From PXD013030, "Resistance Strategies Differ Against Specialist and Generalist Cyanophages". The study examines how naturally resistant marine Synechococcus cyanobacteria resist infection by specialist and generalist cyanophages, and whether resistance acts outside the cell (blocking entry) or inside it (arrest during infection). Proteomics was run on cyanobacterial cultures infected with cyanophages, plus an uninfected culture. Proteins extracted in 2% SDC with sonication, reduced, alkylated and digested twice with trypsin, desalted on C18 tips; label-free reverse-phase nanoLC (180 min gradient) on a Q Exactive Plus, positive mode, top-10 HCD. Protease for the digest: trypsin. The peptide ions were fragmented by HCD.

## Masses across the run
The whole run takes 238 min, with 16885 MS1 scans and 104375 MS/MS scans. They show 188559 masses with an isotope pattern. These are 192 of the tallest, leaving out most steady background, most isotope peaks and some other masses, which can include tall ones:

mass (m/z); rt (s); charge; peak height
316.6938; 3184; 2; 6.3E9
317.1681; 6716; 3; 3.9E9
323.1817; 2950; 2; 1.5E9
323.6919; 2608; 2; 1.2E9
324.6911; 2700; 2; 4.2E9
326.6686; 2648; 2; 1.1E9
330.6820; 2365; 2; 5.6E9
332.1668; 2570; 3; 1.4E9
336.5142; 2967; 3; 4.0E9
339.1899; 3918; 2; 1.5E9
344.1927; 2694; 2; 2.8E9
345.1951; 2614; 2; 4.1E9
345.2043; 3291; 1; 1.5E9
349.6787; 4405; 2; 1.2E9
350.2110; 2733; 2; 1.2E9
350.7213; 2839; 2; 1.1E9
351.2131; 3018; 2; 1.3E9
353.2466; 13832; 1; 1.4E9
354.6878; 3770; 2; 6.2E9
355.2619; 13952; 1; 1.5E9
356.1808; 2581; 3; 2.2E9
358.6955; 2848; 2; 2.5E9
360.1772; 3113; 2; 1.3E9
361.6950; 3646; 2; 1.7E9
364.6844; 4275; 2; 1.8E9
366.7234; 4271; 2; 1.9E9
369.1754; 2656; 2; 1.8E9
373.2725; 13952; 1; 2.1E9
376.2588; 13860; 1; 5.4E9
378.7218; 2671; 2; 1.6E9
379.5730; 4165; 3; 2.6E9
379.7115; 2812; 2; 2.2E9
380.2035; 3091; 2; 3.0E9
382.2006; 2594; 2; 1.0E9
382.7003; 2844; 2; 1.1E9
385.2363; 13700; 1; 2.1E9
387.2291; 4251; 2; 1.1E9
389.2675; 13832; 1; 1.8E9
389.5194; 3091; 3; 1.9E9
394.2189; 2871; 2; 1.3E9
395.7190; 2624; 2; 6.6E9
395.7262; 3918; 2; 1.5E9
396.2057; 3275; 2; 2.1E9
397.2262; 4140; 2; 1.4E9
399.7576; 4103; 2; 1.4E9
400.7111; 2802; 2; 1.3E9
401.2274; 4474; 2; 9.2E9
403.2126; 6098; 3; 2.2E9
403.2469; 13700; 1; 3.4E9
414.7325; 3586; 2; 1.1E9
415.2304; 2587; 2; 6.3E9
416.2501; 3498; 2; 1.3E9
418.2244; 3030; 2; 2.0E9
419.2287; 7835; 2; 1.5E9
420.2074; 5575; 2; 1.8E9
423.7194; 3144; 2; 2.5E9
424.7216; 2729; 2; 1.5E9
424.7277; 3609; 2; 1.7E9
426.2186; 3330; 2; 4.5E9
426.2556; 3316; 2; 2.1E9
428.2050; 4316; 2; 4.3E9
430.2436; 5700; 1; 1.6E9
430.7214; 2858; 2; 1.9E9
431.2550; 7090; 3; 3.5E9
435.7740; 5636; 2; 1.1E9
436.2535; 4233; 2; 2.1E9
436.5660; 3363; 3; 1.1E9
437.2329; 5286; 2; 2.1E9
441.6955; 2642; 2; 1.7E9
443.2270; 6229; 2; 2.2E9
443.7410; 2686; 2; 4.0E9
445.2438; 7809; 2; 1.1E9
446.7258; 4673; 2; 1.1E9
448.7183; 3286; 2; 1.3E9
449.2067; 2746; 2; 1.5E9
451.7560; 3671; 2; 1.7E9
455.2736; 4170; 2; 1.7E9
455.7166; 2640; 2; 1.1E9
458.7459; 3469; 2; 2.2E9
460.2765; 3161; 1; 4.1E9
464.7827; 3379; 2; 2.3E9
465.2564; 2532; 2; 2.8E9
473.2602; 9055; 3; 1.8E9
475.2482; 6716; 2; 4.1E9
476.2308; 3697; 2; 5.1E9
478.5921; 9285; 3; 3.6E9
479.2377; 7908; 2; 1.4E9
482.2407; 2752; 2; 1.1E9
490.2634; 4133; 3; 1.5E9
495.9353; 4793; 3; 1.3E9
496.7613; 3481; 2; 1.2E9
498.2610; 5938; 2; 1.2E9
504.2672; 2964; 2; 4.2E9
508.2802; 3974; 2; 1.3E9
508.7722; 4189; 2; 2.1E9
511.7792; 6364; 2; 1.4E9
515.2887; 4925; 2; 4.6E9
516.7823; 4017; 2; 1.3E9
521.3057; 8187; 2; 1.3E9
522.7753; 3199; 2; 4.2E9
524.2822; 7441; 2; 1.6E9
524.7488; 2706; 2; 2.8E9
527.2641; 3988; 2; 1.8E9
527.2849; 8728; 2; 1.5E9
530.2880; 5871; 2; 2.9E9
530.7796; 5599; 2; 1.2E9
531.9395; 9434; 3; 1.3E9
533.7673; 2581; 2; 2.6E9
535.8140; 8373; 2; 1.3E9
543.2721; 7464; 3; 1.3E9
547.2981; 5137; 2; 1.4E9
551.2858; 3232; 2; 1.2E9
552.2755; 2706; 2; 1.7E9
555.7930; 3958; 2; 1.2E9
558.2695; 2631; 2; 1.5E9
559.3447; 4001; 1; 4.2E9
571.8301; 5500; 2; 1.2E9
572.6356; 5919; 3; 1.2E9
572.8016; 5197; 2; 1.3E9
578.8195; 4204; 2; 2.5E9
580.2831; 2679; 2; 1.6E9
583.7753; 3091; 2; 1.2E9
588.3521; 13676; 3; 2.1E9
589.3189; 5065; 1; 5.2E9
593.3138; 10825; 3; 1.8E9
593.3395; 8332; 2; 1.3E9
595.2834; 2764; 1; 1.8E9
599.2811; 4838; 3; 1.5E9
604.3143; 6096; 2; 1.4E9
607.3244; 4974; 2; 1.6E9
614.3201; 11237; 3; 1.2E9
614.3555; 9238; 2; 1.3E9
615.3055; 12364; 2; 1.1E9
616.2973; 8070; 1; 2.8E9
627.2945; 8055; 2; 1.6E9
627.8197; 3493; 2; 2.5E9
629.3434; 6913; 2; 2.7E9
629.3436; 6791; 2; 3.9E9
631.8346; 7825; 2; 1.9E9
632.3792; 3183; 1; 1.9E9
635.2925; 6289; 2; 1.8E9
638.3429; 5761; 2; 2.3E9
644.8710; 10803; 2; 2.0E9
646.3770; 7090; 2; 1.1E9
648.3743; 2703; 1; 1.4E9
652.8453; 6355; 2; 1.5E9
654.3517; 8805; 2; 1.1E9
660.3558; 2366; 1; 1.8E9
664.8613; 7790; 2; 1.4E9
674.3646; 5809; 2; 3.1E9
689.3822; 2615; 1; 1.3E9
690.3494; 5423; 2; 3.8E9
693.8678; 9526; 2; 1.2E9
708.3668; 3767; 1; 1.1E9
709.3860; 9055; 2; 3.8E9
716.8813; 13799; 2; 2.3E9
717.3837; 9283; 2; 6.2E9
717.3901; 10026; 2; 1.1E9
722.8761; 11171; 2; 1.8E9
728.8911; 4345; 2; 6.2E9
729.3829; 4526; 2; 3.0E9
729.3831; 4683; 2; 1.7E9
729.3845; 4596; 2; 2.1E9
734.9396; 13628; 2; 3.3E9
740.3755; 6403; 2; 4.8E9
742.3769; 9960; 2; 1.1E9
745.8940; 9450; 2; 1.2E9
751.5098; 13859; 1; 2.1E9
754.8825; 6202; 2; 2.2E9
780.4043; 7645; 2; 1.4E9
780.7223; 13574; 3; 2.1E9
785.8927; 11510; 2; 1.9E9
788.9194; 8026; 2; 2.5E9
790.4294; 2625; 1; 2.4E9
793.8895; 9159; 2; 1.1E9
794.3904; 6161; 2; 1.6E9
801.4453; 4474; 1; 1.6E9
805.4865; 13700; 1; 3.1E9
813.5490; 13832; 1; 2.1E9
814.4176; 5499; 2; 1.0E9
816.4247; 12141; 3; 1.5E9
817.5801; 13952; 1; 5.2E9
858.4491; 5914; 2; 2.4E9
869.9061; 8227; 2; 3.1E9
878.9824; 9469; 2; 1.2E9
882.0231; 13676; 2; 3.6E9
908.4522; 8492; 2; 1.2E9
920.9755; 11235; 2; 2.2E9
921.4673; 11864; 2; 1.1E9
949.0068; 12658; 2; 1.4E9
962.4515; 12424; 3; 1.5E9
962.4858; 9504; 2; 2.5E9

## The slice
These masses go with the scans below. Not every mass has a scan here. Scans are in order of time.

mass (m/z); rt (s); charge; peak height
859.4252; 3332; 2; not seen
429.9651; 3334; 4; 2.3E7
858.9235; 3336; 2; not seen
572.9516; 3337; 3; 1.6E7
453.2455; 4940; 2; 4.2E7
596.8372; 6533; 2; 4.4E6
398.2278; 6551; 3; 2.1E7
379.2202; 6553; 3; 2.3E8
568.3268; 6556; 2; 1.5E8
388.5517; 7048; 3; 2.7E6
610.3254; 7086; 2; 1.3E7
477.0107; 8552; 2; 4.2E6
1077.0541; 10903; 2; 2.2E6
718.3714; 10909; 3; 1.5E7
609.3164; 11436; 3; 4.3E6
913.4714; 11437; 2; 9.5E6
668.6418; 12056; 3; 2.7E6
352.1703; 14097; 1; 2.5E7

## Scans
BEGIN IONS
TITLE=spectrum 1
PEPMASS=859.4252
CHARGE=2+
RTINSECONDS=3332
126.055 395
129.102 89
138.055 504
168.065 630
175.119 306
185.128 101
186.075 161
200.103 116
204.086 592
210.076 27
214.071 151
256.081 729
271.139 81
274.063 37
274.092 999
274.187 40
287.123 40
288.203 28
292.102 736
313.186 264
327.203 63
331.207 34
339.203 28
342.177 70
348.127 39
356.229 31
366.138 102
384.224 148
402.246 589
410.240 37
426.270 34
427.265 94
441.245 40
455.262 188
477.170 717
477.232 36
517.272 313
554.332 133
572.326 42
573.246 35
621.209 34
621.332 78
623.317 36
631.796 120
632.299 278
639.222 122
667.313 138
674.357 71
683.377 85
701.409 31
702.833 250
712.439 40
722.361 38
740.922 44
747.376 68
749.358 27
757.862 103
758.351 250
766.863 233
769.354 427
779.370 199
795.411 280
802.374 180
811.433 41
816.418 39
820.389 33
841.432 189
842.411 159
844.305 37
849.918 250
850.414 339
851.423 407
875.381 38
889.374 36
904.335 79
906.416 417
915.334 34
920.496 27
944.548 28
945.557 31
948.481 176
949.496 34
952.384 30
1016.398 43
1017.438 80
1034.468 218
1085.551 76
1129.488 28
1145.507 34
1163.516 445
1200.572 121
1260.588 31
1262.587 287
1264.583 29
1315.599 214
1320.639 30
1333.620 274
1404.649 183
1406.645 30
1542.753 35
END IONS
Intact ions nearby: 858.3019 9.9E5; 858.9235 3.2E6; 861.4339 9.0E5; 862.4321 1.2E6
Assignments:
y1	175.119
b2	185.128
AQ internal	200.103
AQA internal	271.139
y2	288.203
b3	313.186
AQAA internal	342.177
a4	356.229
b4	384.224
y4	402.246
a5	427.265
b5	455.262
y5	517.272
b6	554.332
y11^2	631.796
y6	632.299
y12^2	667.313
b7	683.377
y13^2	702.833
y14-H2O^2	757.862
y14-NH3^2	758.351
y14^2	766.863
y7	769.354
y15^2	802.374
b8	811.433
prec-H2O^2	849.918
prec-NH3^2	850.414
y8	906.416
a9	920.496
b9	948.481
y9-NH3	1017.438
y9	1034.468
b10	1085.551
y10-H2O	1145.507
y10	1163.516
b11	1200.572
y11	1262.587
b12	1315.599
y12	1333.620
y13	1404.649
Match: LAQAAVEQHHDDGGIR via the M+1 peak
Certainty: 99%

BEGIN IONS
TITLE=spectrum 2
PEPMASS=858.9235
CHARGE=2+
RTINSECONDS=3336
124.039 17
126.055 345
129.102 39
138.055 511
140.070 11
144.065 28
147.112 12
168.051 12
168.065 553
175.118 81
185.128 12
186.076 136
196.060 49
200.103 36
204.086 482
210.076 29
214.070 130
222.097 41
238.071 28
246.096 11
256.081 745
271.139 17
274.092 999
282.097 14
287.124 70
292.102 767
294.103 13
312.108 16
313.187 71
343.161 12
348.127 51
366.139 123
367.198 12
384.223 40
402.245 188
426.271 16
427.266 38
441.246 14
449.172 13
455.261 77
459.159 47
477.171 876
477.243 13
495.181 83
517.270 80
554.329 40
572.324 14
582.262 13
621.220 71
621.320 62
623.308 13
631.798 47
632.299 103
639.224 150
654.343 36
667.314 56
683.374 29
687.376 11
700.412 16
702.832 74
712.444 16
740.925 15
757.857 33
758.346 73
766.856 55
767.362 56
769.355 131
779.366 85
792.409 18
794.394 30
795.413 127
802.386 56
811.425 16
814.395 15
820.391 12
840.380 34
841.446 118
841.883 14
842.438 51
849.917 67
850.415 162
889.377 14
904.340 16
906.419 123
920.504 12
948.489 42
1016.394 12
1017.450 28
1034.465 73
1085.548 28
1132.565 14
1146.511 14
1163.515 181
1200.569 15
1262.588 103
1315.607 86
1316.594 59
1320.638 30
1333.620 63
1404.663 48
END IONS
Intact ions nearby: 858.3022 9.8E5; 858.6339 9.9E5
Assignments:
y1	175.118
b2	185.128
AQA internal	271.139
b3	313.187
DGGI internal	343.161
b4-NH3	367.198
b4	384.223
y4	402.245
a5	427.266
b5	455.261
y5	517.270
b6	554.329
y10^2	582.262
y11^2	631.798
y6	632.299
y12^2	667.314
b7	683.374
y13^2	702.832
y14-H2O^2	757.857
y14-NH3^2	758.346
y14^2	766.856
y14^2 iso1	767.362
y7	769.355
b8-NH3	794.394
y15^2	802.386
b8	811.425
prec-H2O^2	849.917
prec-NH3^2	850.415
y8	906.419
b9	948.489
y9-NH3	1017.450
y9	1034.465
b10	1085.548
y10	1163.515
b11	1200.569
y11	1262.588
b12	1315.607
y12-NH3	1316.594
y12	1333.620
y13	1404.663
Match: LAQAAVEQHHDDGGIR
Certainty: 99%

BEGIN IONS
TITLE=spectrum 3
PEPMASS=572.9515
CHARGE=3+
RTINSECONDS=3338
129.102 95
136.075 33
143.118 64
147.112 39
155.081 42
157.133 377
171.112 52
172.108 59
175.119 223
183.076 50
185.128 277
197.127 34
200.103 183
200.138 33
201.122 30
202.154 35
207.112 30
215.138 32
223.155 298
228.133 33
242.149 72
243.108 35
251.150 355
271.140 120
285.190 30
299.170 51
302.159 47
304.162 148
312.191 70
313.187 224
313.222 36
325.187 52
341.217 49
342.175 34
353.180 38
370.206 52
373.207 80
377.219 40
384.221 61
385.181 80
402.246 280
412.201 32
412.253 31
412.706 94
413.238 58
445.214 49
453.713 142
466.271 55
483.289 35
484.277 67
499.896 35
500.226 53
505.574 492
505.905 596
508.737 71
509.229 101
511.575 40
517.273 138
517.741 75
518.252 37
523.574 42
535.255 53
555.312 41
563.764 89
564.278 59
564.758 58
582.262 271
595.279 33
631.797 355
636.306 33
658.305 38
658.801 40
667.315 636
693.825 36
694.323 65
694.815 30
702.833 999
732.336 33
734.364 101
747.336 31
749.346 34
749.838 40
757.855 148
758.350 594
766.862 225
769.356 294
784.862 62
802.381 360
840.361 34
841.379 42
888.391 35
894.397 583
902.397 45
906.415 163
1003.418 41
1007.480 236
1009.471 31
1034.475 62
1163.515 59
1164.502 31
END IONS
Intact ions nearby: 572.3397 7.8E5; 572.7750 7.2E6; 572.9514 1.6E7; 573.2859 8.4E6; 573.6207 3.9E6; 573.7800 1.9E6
The same neutral mass as scan 2, in a different charge state and at about the same time. Recurring here: scan 2's y9, y10, y10^2, y11^2, y12^2, y13^2, y14^2 and y15^2.
Assignments:
AV-CO internal	143.118
a2	157.133
AV internal	171.112
AQ-CO internal	172.108
y1	175.119
b2	185.128
AQ internal	200.103
GGI internal	228.133
AAV internal	242.149
AQA internal	271.140
a3	285.190
b3	313.187
AQAA internal	342.175
QAAV internal	370.206
b4	384.221
y7^2	385.181
y4	402.246
y8^2	453.713
y9-H2O^2	508.737
y9-NH3^2	509.229
y14^3	511.575
y5	517.273
y9^2	517.741
y15^3	535.255
y10^2	582.262
y11^2	631.797
b12^2	658.305
y12-NH3^2	658.801
y12^2	667.315
y13-H2O^2	693.825
y13-NH3^2	694.323
y13^2	702.833
y14-H2O^2	757.855
y14-NH3^2	758.350
y14^2	766.862
y7	769.356
y15^2	802.381
y8	906.415
y9	1034.475
y10	1163.515
Match: LAQAAVEQHHDDGGIR
Certainty: 99%

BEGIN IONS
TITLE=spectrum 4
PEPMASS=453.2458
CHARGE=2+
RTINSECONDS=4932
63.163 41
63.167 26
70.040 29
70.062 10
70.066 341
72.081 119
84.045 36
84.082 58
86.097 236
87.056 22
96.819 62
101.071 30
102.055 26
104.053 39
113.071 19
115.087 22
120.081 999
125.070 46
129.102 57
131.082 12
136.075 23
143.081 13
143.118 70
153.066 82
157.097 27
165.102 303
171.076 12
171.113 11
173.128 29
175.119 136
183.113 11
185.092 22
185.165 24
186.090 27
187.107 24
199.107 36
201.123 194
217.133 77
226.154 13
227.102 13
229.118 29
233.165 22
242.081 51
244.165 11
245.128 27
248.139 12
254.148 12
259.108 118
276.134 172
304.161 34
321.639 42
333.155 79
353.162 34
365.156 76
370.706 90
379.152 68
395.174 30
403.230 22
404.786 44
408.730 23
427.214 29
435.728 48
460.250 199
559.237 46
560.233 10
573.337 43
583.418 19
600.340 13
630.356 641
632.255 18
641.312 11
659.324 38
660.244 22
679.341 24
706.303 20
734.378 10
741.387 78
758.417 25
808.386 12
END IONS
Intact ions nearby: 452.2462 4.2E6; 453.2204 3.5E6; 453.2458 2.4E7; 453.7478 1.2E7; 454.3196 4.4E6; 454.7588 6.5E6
Assignments:
Imm-V	72.081
Imm-E-H2O	84.045
Imm-L/I	86.097
Imm-Q	101.071
Imm-E	102.055
Imm-F	120.081
GV-CO internal	129.102
GI-CO internal	143.118
GV internal	157.097
GI internal	171.113
y1	175.119
VE-CO internal	201.123
VE internal	229.118
a2	248.139
b2-NH3	259.108
b2	276.134
y2	304.161
b3	333.155
y7-H2O^2	370.706
y3	403.230
y4	460.250
y5	573.337
y6	630.356
y7-NH3	741.387
y7	758.417
Match: FQGIGVER
Certainty: 99%

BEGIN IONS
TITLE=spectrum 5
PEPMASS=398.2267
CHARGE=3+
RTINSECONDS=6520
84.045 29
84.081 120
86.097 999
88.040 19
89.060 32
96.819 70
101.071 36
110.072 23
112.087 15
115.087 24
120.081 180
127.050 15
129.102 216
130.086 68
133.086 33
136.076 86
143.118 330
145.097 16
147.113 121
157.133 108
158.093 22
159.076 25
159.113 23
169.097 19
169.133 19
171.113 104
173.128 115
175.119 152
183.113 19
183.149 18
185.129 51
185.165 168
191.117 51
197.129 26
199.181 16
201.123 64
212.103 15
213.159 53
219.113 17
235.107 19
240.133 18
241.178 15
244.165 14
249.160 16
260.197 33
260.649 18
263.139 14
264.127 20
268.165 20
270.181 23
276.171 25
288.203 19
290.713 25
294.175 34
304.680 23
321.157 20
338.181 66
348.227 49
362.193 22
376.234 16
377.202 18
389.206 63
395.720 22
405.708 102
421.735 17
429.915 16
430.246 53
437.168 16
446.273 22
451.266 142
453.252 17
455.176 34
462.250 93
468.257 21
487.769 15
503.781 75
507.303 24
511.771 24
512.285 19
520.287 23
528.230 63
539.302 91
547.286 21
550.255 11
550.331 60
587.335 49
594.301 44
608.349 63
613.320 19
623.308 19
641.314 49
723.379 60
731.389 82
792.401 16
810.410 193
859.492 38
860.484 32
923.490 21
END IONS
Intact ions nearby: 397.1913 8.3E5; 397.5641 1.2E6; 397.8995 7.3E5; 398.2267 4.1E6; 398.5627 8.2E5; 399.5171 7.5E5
Assignments:
Imm-L/I	86.097
Imm-D	88.040
Imm-R-NH3	112.087
Imm-F	120.081
a2	143.118
y1-NH3	158.093
b2	171.113
LS-CO internal	173.128
y1	175.119
LS-H2O internal	183.113
LV-CO internal	185.165
LS internal	201.123
LV internal	213.159
b3	270.181
y4^2	304.680
y5^2	362.193
y6^2	405.708
y7^2	462.250
y3	507.303
y4	608.349
y5	723.379
y6-H2O	792.401
y6	810.410
y7	923.490
Match: GLVLSDTFK(cam)R
Certainty: 75%

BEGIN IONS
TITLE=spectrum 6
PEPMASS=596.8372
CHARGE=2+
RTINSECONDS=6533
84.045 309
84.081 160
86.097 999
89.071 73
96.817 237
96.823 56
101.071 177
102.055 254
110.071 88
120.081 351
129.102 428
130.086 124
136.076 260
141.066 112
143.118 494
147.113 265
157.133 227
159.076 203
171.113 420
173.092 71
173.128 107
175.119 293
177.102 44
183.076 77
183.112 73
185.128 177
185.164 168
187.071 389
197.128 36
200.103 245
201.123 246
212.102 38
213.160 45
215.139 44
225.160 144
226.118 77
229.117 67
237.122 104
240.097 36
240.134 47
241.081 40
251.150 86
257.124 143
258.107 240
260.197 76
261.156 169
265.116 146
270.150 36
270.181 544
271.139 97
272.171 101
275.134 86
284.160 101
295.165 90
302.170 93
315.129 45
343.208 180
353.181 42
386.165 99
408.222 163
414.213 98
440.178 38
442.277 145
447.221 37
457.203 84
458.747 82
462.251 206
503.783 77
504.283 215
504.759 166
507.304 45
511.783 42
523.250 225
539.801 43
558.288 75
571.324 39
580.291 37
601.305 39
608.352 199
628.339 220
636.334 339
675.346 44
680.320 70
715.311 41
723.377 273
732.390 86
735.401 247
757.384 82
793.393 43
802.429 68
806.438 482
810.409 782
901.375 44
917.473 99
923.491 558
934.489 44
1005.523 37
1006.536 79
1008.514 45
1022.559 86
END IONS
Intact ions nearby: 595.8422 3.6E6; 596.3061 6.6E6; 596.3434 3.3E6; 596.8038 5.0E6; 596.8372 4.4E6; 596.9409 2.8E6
Assignments:
Imm-L/I	86.097
Imm-F	120.081
a2	143.118
b2	171.113
y1	175.119
b3	270.181
y2-NH3	343.208
y7^2	462.251
y3	507.304
y8^2	511.783
y4	608.352
y5	723.377
y6-NH3	793.393
y6	810.409
y7	923.491
y8-NH3	1005.523
y8	1022.559
Match: GLVLSDTFK(cam)R
Certainty: 75%

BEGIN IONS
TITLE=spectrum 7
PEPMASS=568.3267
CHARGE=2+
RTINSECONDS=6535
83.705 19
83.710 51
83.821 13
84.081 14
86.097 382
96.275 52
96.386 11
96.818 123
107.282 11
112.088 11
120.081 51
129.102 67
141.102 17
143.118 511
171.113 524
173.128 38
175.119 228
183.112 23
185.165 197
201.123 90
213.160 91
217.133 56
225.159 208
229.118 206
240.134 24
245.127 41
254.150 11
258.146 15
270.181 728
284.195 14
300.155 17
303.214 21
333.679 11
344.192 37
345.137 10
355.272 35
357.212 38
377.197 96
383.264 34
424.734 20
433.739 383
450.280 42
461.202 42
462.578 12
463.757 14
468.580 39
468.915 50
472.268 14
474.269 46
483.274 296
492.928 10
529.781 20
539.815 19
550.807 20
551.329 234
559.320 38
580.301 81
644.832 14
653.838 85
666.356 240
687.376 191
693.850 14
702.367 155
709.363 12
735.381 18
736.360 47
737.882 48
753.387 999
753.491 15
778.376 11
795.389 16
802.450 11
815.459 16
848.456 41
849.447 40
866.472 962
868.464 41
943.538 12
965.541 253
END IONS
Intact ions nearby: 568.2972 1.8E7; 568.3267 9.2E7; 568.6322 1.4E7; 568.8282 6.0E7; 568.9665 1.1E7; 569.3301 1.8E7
Assignments:
Imm-K-NH3	84.081
Imm-L/I	86.097
Imm-R-NH3	112.088
Imm-F	120.081
a2	143.118
b2	171.113
LS-CO internal	173.128
y1	175.119
LS-H2O internal	183.112
LV-CO internal	185.165
LS internal	201.123
LV internal	213.160
b3	270.181
y2	303.214
y5^2	333.679
a4	355.272
y6^2	377.197
b4	383.264
y7-H2O^2	424.734
y7^2	433.739
y3	450.280
b9-H2O^2	472.268
y8-H2O^2	474.269
y8^2	483.274
y9^2	539.815
y4	551.329
prec-H2O^2	559.320
y5	666.356
y6-H2O	735.381
y6-NH3	736.360
y6	753.387
y7-H2O	848.456
y7-NH3	849.447
y7	866.472
y8	965.541
Match: GLVLSDTFKR
Certainty: 99%

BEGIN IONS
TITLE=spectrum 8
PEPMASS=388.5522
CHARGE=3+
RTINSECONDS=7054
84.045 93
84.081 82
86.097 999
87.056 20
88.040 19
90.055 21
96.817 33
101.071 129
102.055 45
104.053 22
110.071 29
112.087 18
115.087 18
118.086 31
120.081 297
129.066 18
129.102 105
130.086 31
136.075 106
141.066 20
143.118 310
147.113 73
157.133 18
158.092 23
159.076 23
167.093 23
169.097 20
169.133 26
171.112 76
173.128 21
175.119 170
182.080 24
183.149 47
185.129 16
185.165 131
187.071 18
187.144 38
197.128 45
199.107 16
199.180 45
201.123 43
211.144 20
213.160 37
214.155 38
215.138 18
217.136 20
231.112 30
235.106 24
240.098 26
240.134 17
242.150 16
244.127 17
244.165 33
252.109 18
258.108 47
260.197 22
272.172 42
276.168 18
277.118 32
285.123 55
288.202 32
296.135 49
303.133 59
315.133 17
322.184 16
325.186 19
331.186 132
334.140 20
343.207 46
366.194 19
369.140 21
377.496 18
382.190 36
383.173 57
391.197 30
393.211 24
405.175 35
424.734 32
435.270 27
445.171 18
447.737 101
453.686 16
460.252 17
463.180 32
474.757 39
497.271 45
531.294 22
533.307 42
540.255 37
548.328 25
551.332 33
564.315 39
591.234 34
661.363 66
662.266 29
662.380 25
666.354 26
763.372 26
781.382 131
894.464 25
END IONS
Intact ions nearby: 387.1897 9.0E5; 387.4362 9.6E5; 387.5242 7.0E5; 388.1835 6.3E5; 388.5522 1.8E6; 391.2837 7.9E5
Compared with scan 7, the neutral mass is about 28.00 Da heavier. Shared peaks include that scan's b2, y1, y4 and y5. Shifted by that mass, divided by the ion's charge: scan 7's y6 to 781.382, y6^2 to 391.197, y7 to 894.464, y7^2 to 447.737, y8^2 to 497.271.
Assignments:
Imm-K-NH3	84.081
Imm-L/I	86.097
Imm-D	88.040
Imm-R-NH3	112.087
Imm-F	120.081
a2	143.118
y1-NH3	158.092
b2	171.112
y1	175.119
LV-CO internal	185.165
LV internal	213.160
y4^2	276.168
y6-H2O^2	382.190
y6^2	391.197
y7^2	447.737
y8^2	497.271
y4	551.332
y5	666.354
y6-H2O	763.372
y6	781.382
y7	894.464
Match: GLVLS(fo)DTFKR
Certainty: 90%

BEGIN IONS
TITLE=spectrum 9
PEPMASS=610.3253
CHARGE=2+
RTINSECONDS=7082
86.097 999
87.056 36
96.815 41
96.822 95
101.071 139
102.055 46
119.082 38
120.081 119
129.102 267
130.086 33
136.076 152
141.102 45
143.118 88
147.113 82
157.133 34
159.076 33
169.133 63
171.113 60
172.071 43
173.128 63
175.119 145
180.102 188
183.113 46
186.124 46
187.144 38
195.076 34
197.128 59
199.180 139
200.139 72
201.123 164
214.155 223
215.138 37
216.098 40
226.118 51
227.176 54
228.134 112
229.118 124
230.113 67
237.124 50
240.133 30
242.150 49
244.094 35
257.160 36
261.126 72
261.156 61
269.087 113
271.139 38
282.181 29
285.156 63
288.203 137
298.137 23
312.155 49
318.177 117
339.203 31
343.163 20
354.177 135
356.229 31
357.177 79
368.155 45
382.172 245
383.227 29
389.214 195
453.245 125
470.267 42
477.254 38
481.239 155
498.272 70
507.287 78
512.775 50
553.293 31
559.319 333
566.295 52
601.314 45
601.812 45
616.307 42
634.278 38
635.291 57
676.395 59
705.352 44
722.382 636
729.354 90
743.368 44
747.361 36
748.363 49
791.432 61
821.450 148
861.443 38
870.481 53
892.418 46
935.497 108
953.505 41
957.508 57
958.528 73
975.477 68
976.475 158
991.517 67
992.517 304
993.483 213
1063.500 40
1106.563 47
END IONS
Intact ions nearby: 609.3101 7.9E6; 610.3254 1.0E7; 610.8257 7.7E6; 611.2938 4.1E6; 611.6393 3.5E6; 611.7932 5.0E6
Assignments:
Imm-L/I	86.097
a2	87.056
y1-H2O	129.102
y1-NH3	130.086
Imm-Y	136.076
GL-CO internal	143.118
y1	147.113
GL internal	171.113
GN internal	172.071
a3	200.139
b3	228.134
GLA internal	242.150
a4	257.160
y2	261.156
GNV internal	271.139
b4	285.156
y3	318.177
b5-NH3	382.172
y4	389.214
b6-NH3	481.239
b6	498.272
y6	559.319
prec-H2O^2	601.314
prec-NH3^2	601.812
y7-NH3	705.352
y7	722.382
y8	821.450
y9	935.497
y10	992.517
Match: GGLGNVYGLAGNK
Certainty: 99%

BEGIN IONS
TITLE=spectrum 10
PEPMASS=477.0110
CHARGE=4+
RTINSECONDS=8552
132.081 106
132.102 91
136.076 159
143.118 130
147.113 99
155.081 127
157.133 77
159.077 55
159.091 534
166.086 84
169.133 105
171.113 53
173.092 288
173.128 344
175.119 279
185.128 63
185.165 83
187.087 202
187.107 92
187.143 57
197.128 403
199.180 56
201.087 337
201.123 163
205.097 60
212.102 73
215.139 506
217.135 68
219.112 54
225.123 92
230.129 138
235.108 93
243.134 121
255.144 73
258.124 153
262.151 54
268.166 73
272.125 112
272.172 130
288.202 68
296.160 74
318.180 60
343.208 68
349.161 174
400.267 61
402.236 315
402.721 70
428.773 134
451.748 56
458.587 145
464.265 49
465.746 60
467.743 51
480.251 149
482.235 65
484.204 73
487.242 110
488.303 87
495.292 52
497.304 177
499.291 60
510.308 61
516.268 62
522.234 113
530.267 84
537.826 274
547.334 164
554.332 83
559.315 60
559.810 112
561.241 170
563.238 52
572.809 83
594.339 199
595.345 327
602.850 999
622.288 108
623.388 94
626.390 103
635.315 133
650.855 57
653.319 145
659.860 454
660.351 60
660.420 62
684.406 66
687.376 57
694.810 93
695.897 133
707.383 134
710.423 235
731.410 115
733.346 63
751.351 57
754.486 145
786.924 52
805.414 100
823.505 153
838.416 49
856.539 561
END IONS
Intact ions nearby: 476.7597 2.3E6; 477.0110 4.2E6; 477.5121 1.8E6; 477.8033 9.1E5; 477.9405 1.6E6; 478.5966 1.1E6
Assignments:
Imm-W	159.091
y1	175.119
a2	215.139
b2-H2O	225.123
b2	243.134
y2-NH3	255.144
AEA internal	272.125
y2	272.172
b3-H2O	296.160
PNH internal	349.161
y3	400.267
y10^3	402.236
y7^2	428.773
y11^3	464.265
y8^2	497.304
y4	547.334
y10-NH3^2	594.339
y10^2	602.850
y5	660.420
y11-NH3^2	687.376
y11^2	695.897
y12^2	731.410
y13-H2O^2	786.924
y7	856.539
Match: ELAEAWPNHPVIFKPR via the M+1 peak
Certainty: 99%

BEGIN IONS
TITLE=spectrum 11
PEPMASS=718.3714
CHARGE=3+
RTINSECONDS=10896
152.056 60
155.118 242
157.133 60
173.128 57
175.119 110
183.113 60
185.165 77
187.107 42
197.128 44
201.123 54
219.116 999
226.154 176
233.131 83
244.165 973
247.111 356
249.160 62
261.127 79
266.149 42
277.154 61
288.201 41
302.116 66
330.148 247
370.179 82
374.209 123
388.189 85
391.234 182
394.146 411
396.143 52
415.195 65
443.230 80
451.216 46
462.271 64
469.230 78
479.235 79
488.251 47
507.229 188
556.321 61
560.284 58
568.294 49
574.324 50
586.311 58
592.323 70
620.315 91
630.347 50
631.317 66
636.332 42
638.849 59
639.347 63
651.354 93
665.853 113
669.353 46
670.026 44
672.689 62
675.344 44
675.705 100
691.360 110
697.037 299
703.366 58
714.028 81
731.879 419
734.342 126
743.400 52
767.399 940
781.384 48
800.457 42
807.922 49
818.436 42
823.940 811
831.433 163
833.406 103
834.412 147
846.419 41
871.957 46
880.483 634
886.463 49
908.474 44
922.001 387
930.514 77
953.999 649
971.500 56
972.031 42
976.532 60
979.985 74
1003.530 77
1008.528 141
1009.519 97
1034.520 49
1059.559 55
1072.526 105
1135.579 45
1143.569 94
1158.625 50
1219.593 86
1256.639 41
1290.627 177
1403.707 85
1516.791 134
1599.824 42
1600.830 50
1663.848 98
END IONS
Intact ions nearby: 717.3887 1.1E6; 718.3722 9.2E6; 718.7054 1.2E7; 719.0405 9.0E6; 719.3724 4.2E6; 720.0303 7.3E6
Assignments:
SI-CO internal	173.128
b2-CH4SO	183.113
SI internal	201.123
a2	219.116
y2-H2O	226.154
M(ox)L-CO internal	233.131
y2	244.165
b2	247.111
M(ox)L internal	261.127
b3-CH4SO	330.148
y3-NH3	374.209
y3	391.234
b3	394.146
b4-CH4SO	443.230
y4	462.271
a4	479.235
b4	507.229
y10^2	574.324
a5	592.323
b5	620.315
y17^3	636.332
y11^2	638.849
y11^2 iso1	639.347
prec-CH4SO^3	697.037
y12^2	703.366
y13^2	731.879
y14^2	767.399
y15^2	823.940
b15^2	846.419
y16^2	880.483
y17-CH4SO^2	922.001
y17^2	953.999
y18^2	1003.530
Match: M(ox)VM(ox)LLAGEESIRDTIAFPK
Certainty: 99%

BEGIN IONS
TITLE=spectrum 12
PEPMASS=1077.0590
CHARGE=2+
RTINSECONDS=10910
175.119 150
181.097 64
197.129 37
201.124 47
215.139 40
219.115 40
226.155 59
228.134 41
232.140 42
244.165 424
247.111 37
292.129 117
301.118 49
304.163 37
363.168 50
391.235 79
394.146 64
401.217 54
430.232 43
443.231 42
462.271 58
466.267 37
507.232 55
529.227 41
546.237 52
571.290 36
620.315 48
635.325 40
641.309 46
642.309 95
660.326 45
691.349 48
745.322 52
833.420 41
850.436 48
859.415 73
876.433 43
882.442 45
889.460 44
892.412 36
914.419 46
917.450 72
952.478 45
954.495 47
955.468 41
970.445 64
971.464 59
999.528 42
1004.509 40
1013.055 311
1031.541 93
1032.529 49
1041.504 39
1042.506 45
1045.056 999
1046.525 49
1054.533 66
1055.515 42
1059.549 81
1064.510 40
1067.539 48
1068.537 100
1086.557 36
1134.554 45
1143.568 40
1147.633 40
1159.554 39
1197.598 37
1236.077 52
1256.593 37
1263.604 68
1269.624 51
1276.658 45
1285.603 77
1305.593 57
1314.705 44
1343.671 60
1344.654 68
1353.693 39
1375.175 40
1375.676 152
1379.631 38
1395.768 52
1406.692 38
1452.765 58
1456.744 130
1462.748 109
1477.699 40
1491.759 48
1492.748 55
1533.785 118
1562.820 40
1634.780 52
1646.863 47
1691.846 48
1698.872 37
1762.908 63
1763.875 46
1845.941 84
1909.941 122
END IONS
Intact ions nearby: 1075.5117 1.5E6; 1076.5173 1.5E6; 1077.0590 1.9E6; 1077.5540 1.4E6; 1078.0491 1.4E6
The same neutral mass as scan 11, in a different charge state and at about the same time. The peaks in common include that scan's b2, b3, b4, b5, y2, y3 and y4.
Assignments:
a2	219.115
y2-H2O	226.155
y2	244.165
b2	247.111
y3	391.235
b3	394.146
b4-CH4SO	443.231
y4	462.271
b4	507.232
b5	620.315
b6	691.349
b8-H2O	859.415
b17^2	955.468
prec-CH4SO^2	1045.056
prec-NH3^2	1068.537
y10	1147.633
b12-H2O	1344.654
y13	1462.748
b13	1477.699
y14	1533.785
y15	1646.863
b15	1691.846
b16-CH4SO	1698.872
b17-CH4SO	1845.941
b17	1909.941
Match: M(ox)VM(ox)LLAGEESIRDTIAFPK
Certainty: 90%

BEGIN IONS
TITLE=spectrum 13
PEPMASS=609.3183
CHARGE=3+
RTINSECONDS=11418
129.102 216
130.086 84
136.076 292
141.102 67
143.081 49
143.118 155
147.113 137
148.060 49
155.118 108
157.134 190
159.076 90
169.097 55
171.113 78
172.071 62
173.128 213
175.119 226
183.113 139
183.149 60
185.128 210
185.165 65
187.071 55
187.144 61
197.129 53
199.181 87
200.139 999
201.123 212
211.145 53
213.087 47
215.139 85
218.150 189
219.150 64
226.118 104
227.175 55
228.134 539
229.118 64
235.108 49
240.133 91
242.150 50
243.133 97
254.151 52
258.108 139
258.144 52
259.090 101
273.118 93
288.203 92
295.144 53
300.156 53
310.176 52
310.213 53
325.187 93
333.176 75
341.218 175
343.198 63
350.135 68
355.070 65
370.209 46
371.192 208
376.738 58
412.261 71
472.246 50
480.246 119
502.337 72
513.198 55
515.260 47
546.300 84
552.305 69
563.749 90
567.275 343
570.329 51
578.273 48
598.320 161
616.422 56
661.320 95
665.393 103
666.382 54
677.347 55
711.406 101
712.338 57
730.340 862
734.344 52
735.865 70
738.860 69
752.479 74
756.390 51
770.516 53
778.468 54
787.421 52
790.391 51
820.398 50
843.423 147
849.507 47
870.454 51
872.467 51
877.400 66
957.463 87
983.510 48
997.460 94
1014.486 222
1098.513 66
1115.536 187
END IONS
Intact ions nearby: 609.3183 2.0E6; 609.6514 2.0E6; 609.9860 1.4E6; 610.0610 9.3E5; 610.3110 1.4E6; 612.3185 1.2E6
Assignments:
y1-H2O	129.102
y1-NH3	130.086
Imm-Y	136.076
AA internal	143.081
y1	147.113
IA-CO internal	157.134
TG internal	159.076
GN internal	172.071
IA internal	185.128
AD internal	187.071
IT-CO internal	187.144
IT-H2O internal	197.129
II-CO internal	199.181
a2	200.139
y2-NH3	201.123
IT internal	215.139
y2	218.150
II internal	227.175
b2	228.134
DI internal	229.118
SF internal	235.108
AAD internal	258.108
TGN internal	273.118
ADI internal	300.156
y3	333.176
b3	341.218
SFD internal	350.135
IAAD internal	371.192
b4	412.261
y4	480.246
YSFD internal	513.198
y5	567.275
a6	570.329
b6	598.320
b7	711.406
y6-H2O	712.338
y6	730.340
y7	843.423
y8	957.463
b10	983.510
y9-NH3	997.460
y9	1014.486
y10-NH3	1098.513
y10	1115.536
Match: NIIAADITGNIYSFDAK
Certainty: 99%

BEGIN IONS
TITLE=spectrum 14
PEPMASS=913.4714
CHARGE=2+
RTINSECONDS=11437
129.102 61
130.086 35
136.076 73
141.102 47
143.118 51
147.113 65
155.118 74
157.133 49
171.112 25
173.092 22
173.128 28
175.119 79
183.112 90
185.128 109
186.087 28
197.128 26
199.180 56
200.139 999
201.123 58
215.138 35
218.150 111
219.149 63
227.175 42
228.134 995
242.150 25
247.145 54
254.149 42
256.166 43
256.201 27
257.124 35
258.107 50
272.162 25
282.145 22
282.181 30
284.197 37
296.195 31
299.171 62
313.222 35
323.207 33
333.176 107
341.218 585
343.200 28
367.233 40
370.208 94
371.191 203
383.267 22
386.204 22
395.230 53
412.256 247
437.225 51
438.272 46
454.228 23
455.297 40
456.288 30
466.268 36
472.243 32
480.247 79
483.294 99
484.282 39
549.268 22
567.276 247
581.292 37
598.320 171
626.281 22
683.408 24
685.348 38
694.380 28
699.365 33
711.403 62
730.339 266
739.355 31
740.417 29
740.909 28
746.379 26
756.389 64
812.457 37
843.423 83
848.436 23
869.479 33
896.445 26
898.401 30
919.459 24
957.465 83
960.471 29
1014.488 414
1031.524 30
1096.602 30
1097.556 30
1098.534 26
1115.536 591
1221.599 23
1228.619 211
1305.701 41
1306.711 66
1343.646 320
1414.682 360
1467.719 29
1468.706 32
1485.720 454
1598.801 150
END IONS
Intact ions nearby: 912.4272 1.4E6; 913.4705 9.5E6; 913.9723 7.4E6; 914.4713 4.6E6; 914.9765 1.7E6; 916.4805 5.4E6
The same neutral mass as scan 13, at another charge and at about the same time. Shared peaks include scan 13's y3, y4, y5, y6, y7, y8, y9 and y10.
Assignments:
y1-H2O	129.102
y1-NH3	130.086
Imm-Y	136.076
y1	147.113
IA-CO internal	157.133
IA internal	185.128
IT-H2O internal	197.128
II-CO internal	199.180
a2	200.139
y2-NH3	201.123
IT internal	215.138
y2	218.150
II internal	227.175
b2	228.134
ITG-H2O internal	254.149
IAA internal	256.166
AAD internal	258.107
ITG internal	272.162
a3	313.222
b3-H2O	323.207
y3	333.176
b3	341.218
IAAD internal	371.191
ITGN internal	386.204
b4-NH3	395.230
b4	412.256
a5	455.297
b5-NH3	466.268
y4	480.247
b5	483.294
y5-H2O	549.268
y5	567.276
b6-NH3	581.292
b6	598.320
a7	683.408
b7-NH3	694.380
b7	711.403
y6	730.339
b8	812.457
y7	843.423
b9	869.479
y8	957.465
y9	1014.488
b11	1096.602
y10	1115.536
y11	1228.619
y12	1343.646
y13	1414.682
y14-H2O	1467.719
y14-NH3	1468.706
y14	1485.720
y15	1598.801
Match: NIIAADITGNIYSFDAK
Certainty: 99%

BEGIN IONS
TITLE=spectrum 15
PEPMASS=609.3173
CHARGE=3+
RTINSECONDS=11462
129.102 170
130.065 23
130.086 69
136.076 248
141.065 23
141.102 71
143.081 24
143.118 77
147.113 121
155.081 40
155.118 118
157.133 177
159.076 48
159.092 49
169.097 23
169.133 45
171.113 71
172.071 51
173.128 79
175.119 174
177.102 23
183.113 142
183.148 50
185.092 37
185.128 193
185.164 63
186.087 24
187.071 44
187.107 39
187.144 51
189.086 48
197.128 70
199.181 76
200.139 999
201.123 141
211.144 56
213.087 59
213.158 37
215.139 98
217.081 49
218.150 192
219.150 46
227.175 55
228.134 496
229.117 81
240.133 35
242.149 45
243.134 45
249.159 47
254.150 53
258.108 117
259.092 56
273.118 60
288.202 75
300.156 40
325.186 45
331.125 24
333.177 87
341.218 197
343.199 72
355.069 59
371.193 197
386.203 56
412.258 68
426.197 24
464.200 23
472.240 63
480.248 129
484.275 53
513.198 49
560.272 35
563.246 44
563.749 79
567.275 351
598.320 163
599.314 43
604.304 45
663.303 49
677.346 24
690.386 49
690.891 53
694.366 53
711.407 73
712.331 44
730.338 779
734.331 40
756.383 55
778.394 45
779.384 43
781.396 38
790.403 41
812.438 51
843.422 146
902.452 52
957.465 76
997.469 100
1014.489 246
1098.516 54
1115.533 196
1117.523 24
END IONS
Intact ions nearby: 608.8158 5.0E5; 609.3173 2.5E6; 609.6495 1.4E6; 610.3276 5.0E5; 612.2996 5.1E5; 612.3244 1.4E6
The same neutral mass as scan 14, at another charge and at about the same time. Shared peaks include scan 14's y3, y4, y5, y6, y7, y8, y9 and y10.
Assignments:
y1-H2O	129.102
y1-NH3	130.086
Imm-Y	136.076
TG-H2O internal	141.065
AA internal	143.081
y1	147.113
IA-CO internal	157.133
TG internal	159.076
GN internal	172.071
IA internal	185.128
AD internal	187.071
IT-CO internal	187.144
IT-H2O internal	197.128
II-CO internal	199.181
a2	200.139
y2-NH3	201.123
IT internal	215.139
y2	218.150
II internal	227.175
b2	228.134
DI internal	229.117
AAD internal	258.108
TGN internal	273.118
ADI internal	300.156
y3	333.177
b3	341.218
IAAD internal	371.193
ITGN internal	386.203
b4	412.258
y4	480.248
YSFD internal	513.198
y5	567.275
b6	598.320
b7-NH3	694.366
b7	711.407
y6-H2O	712.331
y6	730.338
y7	843.422
y8	957.465
y9-NH3	997.469
y9	1014.489
y10-NH3	1098.516
y10	1115.533
Match: NIIAADITGNIYSFDAK
Certainty: 99%

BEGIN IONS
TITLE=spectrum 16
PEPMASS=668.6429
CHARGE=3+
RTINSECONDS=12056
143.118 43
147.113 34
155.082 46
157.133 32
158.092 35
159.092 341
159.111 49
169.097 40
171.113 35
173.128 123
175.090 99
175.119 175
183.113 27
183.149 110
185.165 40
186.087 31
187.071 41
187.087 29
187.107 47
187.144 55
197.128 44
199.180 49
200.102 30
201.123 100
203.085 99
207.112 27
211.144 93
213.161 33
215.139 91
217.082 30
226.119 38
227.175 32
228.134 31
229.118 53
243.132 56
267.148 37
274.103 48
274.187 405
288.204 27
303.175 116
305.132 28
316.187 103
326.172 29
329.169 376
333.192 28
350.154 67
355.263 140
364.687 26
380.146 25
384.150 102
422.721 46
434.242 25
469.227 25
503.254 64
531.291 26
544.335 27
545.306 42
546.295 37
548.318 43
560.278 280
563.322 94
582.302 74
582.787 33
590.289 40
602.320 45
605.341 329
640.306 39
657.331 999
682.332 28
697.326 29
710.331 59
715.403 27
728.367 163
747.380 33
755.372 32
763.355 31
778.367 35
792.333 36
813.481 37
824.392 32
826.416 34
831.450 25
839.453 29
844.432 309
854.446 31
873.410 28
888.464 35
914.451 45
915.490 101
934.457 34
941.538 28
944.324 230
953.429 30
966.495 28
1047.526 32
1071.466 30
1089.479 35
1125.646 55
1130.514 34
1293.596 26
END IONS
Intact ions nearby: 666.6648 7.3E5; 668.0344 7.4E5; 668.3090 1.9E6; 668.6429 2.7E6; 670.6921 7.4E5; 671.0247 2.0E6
Assignments:
PG internal	155.082
y1-NH3	158.092
Imm-W	159.092
AP internal	169.097
a2	175.090
y1	175.119
b2	203.085
DT internal	217.082
APG internal	226.119
y2	274.187
y7^2	329.169
b3	350.154
y8^2	364.687
YDT internal	380.146
PGGGD internal	384.150
y5	503.254
y6	560.278
y7-NH3	640.306
y7	657.331
b7	710.331
y8	728.367
y9	914.451
b10-H2O	1071.466
b10	1089.479
y11	1130.514
y12	1293.596
Match: AMFFGGVYDTWAPGGGDVR via the M+1 peak
Certainty: 99%

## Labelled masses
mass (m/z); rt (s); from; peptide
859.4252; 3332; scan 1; LAQAAVEQHHDDGGIR via the M+1 peak
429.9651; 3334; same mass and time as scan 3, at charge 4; LAQAAVEQHHDDGGIR
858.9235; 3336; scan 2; LAQAAVEQHHDDGGIR
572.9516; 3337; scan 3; LAQAAVEQHHDDGGIR
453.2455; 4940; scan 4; FQGIGVER
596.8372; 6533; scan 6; GLVLSDTFK(cam)R (uncertain)
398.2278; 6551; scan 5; GLVLSDTFK(cam)R (uncertain)
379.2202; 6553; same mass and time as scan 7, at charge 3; GLVLSDTFKR
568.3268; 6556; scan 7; GLVLSDTFKR
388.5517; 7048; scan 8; GLVLS(fo)DTFKR
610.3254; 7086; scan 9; GGLGNVYGLAGNK
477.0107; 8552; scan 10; ELAEAWPNHPVIFKPR via the M+1 peak
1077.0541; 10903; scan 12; M(ox)VM(ox)LLAGEESIRDTIAFPK
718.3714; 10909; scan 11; M(ox)VM(ox)LLAGEESIRDTIAFPK
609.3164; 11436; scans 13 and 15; NIIAADITGNIYSFDAK
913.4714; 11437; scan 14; NIIAADITGNIYSFDAK
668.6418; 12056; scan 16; AMFFGGVYDTWAPGGGDVR via the M+1 peak
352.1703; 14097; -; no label